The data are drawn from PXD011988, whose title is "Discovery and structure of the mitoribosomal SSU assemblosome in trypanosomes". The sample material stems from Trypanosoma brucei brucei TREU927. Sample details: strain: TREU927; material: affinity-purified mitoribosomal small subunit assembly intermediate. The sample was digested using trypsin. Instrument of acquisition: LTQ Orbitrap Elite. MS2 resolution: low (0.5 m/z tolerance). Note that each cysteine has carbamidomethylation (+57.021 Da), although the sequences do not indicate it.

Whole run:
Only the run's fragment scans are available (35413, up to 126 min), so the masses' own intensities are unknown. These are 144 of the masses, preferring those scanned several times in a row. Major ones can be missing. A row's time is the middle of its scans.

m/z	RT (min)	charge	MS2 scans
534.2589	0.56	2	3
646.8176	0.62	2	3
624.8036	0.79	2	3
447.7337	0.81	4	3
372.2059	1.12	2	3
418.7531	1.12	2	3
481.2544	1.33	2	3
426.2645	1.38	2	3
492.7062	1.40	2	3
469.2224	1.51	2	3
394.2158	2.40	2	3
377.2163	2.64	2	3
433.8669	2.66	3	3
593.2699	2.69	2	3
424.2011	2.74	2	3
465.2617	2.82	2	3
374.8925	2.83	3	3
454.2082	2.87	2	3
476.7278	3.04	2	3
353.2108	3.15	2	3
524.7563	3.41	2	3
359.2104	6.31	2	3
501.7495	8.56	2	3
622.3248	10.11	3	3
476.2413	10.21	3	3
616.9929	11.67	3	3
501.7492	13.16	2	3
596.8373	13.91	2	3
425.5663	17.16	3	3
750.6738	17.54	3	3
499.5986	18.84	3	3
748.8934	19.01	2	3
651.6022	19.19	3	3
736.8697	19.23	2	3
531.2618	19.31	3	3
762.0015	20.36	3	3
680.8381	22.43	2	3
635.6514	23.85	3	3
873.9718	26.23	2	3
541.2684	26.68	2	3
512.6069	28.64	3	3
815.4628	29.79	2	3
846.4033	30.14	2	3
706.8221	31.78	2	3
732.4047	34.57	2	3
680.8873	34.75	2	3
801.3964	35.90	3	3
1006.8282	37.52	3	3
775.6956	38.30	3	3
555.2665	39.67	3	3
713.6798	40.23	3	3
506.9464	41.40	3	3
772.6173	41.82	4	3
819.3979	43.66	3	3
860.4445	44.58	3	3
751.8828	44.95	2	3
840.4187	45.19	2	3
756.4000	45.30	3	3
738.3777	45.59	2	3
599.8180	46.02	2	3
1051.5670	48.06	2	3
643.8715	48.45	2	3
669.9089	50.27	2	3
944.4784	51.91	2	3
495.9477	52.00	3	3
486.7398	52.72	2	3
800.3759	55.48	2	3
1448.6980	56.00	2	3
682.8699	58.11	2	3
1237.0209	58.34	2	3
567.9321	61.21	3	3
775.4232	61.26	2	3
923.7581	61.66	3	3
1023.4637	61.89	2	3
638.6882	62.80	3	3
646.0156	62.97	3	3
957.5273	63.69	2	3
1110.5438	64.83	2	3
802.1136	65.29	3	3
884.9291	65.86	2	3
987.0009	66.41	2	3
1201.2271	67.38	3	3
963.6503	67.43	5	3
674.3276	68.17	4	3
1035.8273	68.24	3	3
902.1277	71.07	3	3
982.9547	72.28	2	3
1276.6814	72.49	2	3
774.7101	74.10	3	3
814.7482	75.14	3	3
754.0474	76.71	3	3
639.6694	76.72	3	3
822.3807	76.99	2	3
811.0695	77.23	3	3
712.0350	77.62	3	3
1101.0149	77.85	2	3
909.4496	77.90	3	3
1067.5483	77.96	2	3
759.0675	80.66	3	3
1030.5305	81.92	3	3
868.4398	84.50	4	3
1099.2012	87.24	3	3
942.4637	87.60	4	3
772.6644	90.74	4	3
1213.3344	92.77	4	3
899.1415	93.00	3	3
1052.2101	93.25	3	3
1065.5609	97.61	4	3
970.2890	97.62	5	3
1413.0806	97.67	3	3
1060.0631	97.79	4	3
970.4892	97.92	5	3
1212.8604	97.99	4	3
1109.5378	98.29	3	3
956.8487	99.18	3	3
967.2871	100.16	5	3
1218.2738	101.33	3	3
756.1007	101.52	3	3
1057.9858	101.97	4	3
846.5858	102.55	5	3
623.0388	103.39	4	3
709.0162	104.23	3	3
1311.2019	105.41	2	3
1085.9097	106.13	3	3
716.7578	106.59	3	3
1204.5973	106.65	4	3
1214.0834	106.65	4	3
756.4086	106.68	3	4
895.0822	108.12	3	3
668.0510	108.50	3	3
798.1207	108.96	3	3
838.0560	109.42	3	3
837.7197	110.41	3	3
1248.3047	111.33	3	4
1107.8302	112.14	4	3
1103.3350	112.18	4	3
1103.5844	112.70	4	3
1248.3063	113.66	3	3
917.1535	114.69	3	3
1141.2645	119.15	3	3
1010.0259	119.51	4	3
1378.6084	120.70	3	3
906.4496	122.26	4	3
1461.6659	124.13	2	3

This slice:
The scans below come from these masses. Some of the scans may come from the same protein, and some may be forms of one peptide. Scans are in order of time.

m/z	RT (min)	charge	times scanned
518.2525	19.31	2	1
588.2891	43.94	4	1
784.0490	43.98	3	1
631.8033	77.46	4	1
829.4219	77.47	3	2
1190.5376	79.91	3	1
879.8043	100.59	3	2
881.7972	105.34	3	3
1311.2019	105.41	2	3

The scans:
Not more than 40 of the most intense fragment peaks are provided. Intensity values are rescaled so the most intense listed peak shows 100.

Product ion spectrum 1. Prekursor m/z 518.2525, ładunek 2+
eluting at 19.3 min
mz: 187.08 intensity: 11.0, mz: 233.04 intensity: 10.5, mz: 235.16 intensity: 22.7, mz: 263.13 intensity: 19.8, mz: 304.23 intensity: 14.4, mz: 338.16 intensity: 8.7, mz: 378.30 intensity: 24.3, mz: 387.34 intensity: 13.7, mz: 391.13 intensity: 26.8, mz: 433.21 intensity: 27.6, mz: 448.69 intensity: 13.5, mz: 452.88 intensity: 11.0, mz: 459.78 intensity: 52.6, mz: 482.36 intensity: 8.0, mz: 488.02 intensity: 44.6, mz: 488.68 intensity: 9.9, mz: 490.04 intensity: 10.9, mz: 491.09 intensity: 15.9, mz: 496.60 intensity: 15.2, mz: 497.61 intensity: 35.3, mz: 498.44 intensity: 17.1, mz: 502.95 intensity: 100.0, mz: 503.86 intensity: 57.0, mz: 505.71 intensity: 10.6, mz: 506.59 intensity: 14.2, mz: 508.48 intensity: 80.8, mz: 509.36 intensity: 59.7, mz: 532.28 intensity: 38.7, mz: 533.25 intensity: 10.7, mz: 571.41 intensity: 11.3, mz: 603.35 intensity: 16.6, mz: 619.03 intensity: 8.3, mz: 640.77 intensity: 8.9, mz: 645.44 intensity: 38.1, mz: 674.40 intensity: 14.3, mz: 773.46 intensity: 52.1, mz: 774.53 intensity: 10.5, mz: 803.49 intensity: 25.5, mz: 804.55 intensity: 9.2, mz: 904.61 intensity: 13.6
Annotated peaks:
304.23  y2 +ER
433.21  y3 +E
532.28  y4 +V
645.44  y5 +I
773.46  y6 +Q
387.34  y6(2+)
904.61  y7 +M
452.88  y7(2+)
263.13  b2 +MM
391.13  b3 +Q
603.35  b5 +IV
235.16  a2
533.25  y4 M+1
774.53  y6 M+1
Best hit: MMQIVEER
Probability: 99%
Alternative assignments: none
From: RNA-editing substrate-binding complex 8 protein HEAT repeats domain-containing protein (Tb10.6k15.0150, Q389W4)

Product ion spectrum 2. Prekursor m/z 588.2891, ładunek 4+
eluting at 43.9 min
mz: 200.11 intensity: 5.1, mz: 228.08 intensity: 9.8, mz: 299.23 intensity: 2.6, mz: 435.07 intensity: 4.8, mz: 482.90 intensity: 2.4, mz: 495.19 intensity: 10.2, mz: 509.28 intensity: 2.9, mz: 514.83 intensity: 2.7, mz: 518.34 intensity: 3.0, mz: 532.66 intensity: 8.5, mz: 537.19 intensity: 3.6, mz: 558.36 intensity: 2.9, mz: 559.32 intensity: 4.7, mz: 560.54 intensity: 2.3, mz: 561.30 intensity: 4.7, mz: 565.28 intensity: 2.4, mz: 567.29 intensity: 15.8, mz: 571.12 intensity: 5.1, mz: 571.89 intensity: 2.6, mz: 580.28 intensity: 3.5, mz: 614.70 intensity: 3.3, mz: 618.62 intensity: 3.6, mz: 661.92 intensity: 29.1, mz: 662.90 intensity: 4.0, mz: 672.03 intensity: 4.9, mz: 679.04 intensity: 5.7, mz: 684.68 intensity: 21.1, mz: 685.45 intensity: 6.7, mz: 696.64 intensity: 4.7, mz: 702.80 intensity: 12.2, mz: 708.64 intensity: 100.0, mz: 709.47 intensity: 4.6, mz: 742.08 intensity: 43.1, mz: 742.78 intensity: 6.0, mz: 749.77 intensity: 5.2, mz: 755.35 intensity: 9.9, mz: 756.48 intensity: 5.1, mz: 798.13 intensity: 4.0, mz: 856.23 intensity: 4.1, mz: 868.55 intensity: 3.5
Annotated peaks:
661.92  y12(2+)
742.08  y13(2+) +C
495.19  y13(3+)
532.66  y14(3+) +I
684.68  y18(3+)
708.64  y19(3+) +A
228.08  b2 +NI
299.23  b3 +A
509.28  b5 +PI
755.35  b7 +MD
868.55  b8 +I
558.36  b10(2+) +CS
200.11  a2
756.48  b7 M+1
Best hit: NIAPIMDICSTVPHASDHLMK
Probability: 99%
Alternative assignments: none
From: RNA-editing substrate-binding complex 8 protein HEAT repeats domain-containing protein (Tb10.6k15.0150, Q389W4)

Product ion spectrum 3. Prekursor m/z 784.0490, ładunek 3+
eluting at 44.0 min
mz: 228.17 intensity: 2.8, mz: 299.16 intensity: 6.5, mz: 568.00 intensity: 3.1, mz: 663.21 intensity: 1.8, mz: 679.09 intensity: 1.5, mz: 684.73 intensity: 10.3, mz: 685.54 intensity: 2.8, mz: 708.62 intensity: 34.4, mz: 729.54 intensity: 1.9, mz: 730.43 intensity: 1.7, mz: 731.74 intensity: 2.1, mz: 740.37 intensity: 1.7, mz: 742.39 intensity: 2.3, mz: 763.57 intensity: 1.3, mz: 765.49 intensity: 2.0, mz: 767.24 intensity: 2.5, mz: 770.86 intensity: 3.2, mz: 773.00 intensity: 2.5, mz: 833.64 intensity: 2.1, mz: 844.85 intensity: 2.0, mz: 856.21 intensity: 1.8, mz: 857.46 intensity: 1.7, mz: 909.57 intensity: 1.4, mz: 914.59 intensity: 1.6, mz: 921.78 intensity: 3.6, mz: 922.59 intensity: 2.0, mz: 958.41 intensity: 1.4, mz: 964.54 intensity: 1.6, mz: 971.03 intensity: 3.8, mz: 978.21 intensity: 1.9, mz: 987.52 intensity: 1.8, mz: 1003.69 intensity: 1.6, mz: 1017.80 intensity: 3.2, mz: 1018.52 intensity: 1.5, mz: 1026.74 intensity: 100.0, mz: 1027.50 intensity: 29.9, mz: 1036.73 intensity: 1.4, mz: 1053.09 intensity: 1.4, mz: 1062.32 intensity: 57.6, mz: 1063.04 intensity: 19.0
Same neutral mass as scan 2, in a different charge state and at about the same time. Shared peaks include that scan's b2, b3, y18(3+) and y19(3+).
Annotated peaks:
568.00  y10(2+)
921.78  y16(2+)
1026.74  y18(2+) +PI
684.73  y18(3+)
1062.32  y19(2+) +A
708.62  y19(3+)
228.17  b2 +NI
299.16  b3 +A
Best hit: NIAPIMDICSTVPHASDHLMK
Probability: 90%
Alternative assignments: none
From: RNA-editing substrate-binding complex 8 protein HEAT repeats domain-containing protein (Tb10.6k15.0150, Q389W4)

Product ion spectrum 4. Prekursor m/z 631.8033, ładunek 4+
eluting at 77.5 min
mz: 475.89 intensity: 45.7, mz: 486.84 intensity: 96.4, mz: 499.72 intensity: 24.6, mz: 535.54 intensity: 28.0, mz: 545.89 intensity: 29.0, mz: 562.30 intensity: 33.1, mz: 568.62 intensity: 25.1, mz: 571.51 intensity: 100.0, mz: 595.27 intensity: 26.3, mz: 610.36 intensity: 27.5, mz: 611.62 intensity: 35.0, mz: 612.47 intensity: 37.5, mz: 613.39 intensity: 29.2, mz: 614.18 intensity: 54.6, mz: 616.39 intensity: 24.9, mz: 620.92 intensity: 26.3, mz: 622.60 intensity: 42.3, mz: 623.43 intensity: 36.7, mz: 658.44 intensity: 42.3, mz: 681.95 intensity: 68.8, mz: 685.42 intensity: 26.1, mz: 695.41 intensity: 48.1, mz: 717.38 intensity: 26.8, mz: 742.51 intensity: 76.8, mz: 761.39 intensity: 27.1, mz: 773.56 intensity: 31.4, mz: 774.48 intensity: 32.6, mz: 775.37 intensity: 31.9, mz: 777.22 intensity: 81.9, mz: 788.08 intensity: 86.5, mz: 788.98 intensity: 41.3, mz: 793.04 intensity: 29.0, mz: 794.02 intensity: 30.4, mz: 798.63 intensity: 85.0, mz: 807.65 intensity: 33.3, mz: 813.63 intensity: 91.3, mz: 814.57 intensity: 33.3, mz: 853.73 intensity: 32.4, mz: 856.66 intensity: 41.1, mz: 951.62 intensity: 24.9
Annotated peaks:
742.51  y7
813.63  y8 +A
695.41  y13(2+)
777.22  y14(2+) +Y
853.73  y15(2+) +D(k)
798.63  y21(3+)
681.95  b11(2+)
788.08  b13(2+) +VL
856.66  b14(2+) +H
814.57  y8 M+1
Best hit: MGEFQPEDYINVLHALNTLGPK and a potassium ion in place of a proton (+37.956 Da), position not fixed by the fragments
Probability: 40%
Alternative assignments: anything else - 60%
From: RNA-editing substrate-binding complex 8 protein HEAT repeats domain-containing protein (Tb10.6k15.0150, Q389W4), if the peptide is right

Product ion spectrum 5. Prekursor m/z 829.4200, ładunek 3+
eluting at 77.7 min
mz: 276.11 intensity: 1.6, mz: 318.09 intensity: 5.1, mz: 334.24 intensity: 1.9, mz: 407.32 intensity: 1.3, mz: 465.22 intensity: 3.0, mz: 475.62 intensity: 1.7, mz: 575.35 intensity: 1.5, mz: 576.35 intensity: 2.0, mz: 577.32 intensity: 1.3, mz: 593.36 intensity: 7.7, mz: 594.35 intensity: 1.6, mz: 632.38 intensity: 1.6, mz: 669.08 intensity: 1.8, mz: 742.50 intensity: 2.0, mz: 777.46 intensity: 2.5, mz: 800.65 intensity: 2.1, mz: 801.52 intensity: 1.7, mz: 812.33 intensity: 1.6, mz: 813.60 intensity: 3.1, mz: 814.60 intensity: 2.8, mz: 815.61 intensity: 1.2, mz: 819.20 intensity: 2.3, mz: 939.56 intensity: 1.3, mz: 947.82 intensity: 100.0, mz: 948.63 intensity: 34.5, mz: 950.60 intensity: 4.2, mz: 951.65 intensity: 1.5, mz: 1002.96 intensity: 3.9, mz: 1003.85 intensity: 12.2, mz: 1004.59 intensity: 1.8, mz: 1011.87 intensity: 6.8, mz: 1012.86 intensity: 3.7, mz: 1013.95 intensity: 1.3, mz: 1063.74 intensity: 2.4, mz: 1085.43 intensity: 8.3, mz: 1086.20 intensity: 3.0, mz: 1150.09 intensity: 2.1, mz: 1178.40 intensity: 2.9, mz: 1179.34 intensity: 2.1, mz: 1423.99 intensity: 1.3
Annotated peaks:
813.60  y8
950.60  y9 +H
1063.74  y10 +L
947.82  y17(2+)
1011.87  y18(2+) +Q
1085.43  y19(2+) +F
1150.09  y20(2+) +E
1178.40  y21(2+) +G
318.09  b3 +MGE
465.22  b4 +F
593.36  b5 +Q
819.20  b7 +PE
576.35  b5-NH3
594.35  b5 M+1
951.65  y9 M+1
Best hit: MGEFQPEDYINVLHALNTLGPK
Probability: 90%
Alternative assignments: none
From: RNA-editing substrate-binding complex 8 protein HEAT repeats domain-containing protein (Tb10.6k15.0150, Q389W4)

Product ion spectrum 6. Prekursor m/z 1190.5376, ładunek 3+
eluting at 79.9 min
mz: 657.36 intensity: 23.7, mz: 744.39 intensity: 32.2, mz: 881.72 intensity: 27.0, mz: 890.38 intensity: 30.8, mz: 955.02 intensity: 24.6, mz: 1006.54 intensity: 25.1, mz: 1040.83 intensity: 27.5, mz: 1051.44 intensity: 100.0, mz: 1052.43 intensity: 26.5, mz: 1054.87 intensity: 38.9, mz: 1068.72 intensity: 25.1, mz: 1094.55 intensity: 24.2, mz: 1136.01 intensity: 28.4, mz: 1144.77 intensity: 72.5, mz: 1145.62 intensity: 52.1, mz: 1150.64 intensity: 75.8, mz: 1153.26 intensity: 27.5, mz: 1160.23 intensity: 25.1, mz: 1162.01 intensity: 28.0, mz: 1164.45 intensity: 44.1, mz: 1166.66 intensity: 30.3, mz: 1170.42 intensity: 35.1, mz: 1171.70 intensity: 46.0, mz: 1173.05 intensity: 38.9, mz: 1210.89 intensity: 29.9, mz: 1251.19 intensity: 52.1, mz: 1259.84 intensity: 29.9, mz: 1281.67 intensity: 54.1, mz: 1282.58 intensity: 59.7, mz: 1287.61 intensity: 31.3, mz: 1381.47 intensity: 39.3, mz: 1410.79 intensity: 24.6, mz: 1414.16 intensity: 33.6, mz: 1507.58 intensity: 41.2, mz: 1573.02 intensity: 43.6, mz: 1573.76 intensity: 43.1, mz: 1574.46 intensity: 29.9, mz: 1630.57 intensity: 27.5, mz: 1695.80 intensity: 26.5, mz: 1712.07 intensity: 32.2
Annotated peaks:
657.36  y5
744.39  y6 +S
1051.44  y8 +CF
1150.64  y9 +V
1281.67  y10 +M
1410.79  b12
1695.80  b15 +DAV
1144.77  b20(2+)
1259.84  b22(2+) +MV
1507.58  b26(2+)
1573.02  b27(2+) +M
1630.57  b28(2+) +D
1712.07  b29(2+) +Y
1136.01  b20-H2O(2+) or b20-NH3(2+)
1052.43  y8 M+1
Best hit: IVECGLQHVENMDAVTLTNYMVCFSTMDYK picked at isotope +1
Probability: 65%
Alternative assignments: IVECGLQHVEN(deam)MDAVTLTNYMVCFSTMDYK - 15%; IVECGLQHVENMDAVTLTN(deam)YMVCFSTMDYK - 5%; anything else - 15%
Deamidation and a 13C precursor both add about 1 Da.
From: RNA-editing substrate-binding complex 8 protein HEAT repeats domain-containing protein (Tb10.6k15.0150, Q389W4)

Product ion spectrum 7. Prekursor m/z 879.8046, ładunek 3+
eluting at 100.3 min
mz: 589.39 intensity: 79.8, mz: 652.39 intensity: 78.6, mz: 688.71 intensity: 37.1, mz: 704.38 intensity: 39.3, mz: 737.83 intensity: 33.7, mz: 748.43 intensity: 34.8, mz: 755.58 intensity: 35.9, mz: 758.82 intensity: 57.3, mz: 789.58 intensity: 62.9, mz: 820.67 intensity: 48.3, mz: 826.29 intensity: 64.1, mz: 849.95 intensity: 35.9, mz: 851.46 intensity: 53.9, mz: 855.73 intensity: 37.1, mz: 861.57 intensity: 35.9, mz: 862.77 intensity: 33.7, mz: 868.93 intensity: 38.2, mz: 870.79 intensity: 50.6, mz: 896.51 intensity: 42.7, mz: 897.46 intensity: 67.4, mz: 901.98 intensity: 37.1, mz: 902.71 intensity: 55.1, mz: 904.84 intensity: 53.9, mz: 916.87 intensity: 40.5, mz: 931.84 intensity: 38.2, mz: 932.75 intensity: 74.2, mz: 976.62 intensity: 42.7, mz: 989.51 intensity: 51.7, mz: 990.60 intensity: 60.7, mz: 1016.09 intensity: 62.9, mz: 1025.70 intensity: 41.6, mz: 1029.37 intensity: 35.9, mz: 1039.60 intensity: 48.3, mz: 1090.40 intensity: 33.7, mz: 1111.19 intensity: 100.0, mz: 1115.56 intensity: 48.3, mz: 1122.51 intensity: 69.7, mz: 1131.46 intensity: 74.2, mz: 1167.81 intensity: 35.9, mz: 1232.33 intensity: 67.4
Annotated peaks:
589.39  y5
789.58  y7 +TV
902.71  y8 +L
989.51  y9 +S
758.82  y14(2+)
896.51  y16(2+) +EF
1115.56  y20(2+)
1122.51  b9
704.38  b12(2+) +SPT
1232.33  b22(2+)
Best hit: LM(ox)FPILDEFSPTQLSLTVTELAR
Probability: 90%
Alternative assignments: none
From: RNA-editing substrate-binding complex 8 protein HEAT repeats domain-containing protein (Tb10.6k15.0150, Q389W4)

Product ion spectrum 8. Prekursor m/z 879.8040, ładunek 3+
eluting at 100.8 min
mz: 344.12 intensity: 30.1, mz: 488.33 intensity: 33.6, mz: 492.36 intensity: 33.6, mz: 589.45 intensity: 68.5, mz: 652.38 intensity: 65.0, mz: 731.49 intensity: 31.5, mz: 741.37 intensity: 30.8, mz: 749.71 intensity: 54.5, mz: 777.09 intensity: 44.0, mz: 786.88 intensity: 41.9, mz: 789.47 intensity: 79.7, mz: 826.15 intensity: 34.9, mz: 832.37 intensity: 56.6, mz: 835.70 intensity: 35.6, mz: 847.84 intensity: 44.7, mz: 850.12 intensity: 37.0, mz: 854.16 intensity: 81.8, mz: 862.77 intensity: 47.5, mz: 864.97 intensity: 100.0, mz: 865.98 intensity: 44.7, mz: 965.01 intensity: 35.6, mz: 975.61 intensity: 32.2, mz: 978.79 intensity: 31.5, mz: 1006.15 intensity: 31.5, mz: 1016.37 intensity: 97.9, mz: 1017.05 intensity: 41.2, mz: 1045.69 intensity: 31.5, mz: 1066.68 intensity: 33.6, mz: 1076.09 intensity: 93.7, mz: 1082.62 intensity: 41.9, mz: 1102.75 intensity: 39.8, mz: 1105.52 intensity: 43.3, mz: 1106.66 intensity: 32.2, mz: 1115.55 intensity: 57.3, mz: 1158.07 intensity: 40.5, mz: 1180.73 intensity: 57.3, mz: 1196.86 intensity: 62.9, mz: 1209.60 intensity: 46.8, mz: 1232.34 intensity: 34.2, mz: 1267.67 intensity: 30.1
The same precursor as scan 7. Recurring here: scan 7's b22(2+), y5, y7 and y20(2+).
Annotated peaks:
488.33  y4
589.45  y5 +T
789.47  y7 +TV
1102.75  y10 +LSL
832.37  y15(2+)
1115.55  y20(2+)
731.49  b6
1209.60  b10
1196.86  b21(2+)
1232.34  b22(2+) +A
975.61  b8 or b17(2+)
Best hit: LM(ox)FPILDEFSPTQLSLTVTELAR
Probability: 90%
Alternative assignments: none
From: RNA-editing substrate-binding complex 8 protein HEAT repeats domain-containing protein (Tb10.6k15.0150, Q389W4)

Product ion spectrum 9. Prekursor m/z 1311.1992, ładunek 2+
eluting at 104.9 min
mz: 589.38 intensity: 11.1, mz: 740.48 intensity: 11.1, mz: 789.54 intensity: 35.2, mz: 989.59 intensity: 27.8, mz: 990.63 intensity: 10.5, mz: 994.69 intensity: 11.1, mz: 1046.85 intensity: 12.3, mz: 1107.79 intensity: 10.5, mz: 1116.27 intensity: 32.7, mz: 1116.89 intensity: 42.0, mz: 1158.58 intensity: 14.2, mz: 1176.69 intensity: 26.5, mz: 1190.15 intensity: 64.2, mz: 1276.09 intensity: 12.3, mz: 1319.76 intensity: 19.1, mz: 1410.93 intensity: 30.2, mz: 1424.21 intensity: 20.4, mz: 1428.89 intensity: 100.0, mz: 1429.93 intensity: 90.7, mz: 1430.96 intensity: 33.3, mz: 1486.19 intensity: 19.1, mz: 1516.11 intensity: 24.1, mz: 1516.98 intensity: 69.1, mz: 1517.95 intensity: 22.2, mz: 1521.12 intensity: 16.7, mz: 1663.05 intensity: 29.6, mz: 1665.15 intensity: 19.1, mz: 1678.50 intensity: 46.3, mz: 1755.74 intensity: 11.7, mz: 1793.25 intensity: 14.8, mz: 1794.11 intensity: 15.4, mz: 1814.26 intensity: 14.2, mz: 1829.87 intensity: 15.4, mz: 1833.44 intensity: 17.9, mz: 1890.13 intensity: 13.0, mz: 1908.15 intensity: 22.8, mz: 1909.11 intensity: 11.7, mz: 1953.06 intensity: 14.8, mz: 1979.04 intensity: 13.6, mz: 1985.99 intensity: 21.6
Relative to scan 7, this peptide measures about 16.01 Da lighter. The peaks in common include that scan's y5, y7 and y9.
Annotated peaks:
589.38  y5
789.54  y7 +TV
989.59  y9 +SL
1428.89  y13
1516.11  y14 +S
1663.05  y15 +F
1890.13  y17-NH3
1176.69  b10-NH3
990.63  y9 M+1
1429.93  y13 M+1
Best hit: LMFPILDEFSPTQLSLTVTELAR
Probability: 90%
Alternative assignments: none
From: RNA-editing substrate-binding complex 8 protein HEAT repeats domain-containing protein (Tb10.6k15.0150, Q389W4)

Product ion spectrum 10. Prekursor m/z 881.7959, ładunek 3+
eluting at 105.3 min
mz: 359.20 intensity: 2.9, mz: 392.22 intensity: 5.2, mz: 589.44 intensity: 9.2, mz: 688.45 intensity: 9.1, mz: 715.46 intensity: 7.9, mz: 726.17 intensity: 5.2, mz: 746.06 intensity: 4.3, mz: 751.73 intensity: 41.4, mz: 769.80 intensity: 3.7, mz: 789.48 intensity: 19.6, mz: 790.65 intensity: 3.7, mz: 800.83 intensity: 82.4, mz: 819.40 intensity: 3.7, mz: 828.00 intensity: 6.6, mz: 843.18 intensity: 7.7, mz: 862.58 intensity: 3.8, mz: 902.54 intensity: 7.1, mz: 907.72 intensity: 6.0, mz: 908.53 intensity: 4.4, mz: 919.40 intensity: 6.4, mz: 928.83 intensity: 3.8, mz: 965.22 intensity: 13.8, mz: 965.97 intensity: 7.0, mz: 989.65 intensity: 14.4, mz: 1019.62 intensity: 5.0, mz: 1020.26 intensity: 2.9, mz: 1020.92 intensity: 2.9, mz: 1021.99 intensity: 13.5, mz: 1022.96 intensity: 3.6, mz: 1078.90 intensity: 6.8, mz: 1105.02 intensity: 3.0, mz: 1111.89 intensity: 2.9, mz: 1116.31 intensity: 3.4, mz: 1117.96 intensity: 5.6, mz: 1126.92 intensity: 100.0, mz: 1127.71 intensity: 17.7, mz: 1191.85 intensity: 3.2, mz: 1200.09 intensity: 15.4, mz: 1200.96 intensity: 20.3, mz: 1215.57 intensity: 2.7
Annotated peaks: -
Best hit: no reliable match

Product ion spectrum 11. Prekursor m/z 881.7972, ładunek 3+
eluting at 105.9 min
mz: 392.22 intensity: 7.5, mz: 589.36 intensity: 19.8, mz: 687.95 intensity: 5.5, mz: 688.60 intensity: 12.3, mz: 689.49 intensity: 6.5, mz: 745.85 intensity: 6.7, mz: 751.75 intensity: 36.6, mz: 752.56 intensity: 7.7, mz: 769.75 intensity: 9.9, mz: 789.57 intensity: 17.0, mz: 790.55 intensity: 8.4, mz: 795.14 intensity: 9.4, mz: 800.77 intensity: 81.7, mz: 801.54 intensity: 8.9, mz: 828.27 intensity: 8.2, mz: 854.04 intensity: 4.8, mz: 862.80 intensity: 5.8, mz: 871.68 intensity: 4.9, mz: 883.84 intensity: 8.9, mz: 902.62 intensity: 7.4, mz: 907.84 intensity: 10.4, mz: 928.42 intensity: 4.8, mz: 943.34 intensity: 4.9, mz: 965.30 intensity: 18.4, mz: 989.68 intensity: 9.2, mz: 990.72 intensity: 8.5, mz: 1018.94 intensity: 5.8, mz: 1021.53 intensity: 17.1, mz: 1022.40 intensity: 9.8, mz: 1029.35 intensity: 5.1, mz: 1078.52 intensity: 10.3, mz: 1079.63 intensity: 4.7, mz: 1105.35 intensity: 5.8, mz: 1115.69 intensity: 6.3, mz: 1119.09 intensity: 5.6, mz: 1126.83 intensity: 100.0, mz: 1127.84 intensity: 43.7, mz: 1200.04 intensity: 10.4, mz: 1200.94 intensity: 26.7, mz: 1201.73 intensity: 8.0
Compared with scan 9, this peptide measures about 21.99 Da heavier. Recurring here: that scan's y5, y7 and y9.
Annotated peaks:
589.36  y5
688.60  y6 +V
789.57  y7 +T
902.62  y8 +L
989.68  y9 +S
907.84  y16(2+)
965.30  y17(2+) +D
1021.53  y18(2+) +L
1126.83  y20(2+) +PI
392.22  b3 +LMF
828.27  b14(2+)
871.68  b15(2+) +S
928.42  b16(2+) +L
1078.52  y19(2+) or b19(2+)
1200.04  b21(2+) or y21(2+)
689.49  y6 M+1
790.55  y7 M+1
Best hit: LMFPILDEFSPTQLSLTVTELAR with a sodium ion in place of a proton (+21.982 Da); the site is not settled
Probability: 90%
Alternative assignments: none
From: RNA-editing substrate-binding complex 8 protein HEAT repeats domain-containing protein (Tb10.6k15.0150, Q389W4)

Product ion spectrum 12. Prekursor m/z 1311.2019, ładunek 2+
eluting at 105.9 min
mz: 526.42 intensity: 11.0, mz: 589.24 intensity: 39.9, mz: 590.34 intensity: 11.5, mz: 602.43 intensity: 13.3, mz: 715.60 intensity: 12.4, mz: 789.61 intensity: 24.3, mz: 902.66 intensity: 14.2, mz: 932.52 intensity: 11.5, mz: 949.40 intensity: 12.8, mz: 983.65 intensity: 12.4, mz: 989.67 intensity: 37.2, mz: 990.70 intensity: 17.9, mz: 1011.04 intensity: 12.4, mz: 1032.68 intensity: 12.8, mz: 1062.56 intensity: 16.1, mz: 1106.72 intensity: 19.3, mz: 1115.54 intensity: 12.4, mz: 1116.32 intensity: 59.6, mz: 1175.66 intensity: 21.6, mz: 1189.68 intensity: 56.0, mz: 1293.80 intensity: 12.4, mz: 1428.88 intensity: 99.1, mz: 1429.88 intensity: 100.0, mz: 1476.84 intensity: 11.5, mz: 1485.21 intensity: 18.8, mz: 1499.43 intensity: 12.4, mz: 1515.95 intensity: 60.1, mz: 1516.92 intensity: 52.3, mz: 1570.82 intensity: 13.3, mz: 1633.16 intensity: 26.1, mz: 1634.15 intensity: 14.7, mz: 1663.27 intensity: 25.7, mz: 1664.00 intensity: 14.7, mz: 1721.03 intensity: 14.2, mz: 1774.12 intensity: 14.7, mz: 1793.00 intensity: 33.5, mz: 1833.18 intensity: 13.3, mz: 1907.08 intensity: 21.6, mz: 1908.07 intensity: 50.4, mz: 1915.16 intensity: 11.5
Same precursor as scan 9. The peaks in common include that scan's y5, y7, y9, y13 and y14.
Annotated peaks:
589.24  y5
789.61  y7 +TV
902.66  y8 +L
989.67  y9 +S
1428.88  y13
1515.95  y14 +S
1907.08  y17 +DEF
602.43  b5
715.60  b6 +L
1106.72  b9 +DEF
1833.18  b16
1774.12  y16-H2O
1175.66  b10-H2O
590.34  y5 M+1
990.70  y9 M+1
1429.88  y13 M+1
1516.92  y14 M+1
Best hit: LMFPILDEFSPTQLSLTVTELAR
Probability: 90%
Alternative assignments: none
From: RNA-editing substrate-binding complex 8 protein HEAT repeats domain-containing protein (Tb10.6k15.0150, Q389W4)

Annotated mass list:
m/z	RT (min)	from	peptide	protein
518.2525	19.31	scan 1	MMQIVEER	RNA-editing substrate-binding complex 8 protein HEAT repeats domain-containing protein (Q389W4)
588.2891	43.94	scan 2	NIAPIMDICSTVPHASDHLMK	RNA-editing substrate-binding complex 8 protein HEAT repeats domain-containing protein (Q389W4)
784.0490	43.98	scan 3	NIAPIMDICSTVPHASDHLMK	RNA-editing substrate-binding complex 8 protein HEAT repeats domain-containing protein (Q389W4)
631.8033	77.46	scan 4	MGEFQPEDYINVLHALNTLGPK plus a potassium ion in place of a proton (+37.956 Da), site not determined (only a guess)	RNA-editing substrate-binding complex 8 protein HEAT repeats domain-containing protein (Q389W4), if the peptide is right
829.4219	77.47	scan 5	MGEFQPEDYINVLHALNTLGPK	RNA-editing substrate-binding complex 8 protein HEAT repeats domain-containing protein (Q389W4)
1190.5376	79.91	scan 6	IVECGLQHVENMDAVTLTNYMVCFSTMDYK picked at isotope +1 (uncertain)	RNA-editing substrate-binding complex 8 protein HEAT repeats domain-containing protein (Q389W4)
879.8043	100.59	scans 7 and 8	LM(ox)FPILDEFSPTQLSLTVTELAR	RNA-editing substrate-binding complex 8 protein HEAT repeats domain-containing protein (Q389W4)
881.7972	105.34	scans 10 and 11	LMFPILDEFSPTQLSLTVTELAR with a sodium ion in place of a proton (+21.982 Da); the site is not settled	RNA-editing substrate-binding complex 8 protein HEAT repeats domain-containing protein (Q389W4)
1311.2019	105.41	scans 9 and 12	LMFPILDEFSPTQLSLTVTELAR	RNA-editing substrate-binding complex 8 protein HEAT repeats domain-containing protein (Q389W4)

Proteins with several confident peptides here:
- Scans 1, 2, 3, 5, 6, 7, 8, 9, 11 and 12: 5 peptides of RNA-editing substrate-binding complex 8 protein HEAT repeats domain-containing protein (Tb10.6k15.0150, Q389W4). These scans cover residues 141-163, 212-241, 249-278 and 338-358 of its 545 residues. Scan 4 may belong here too.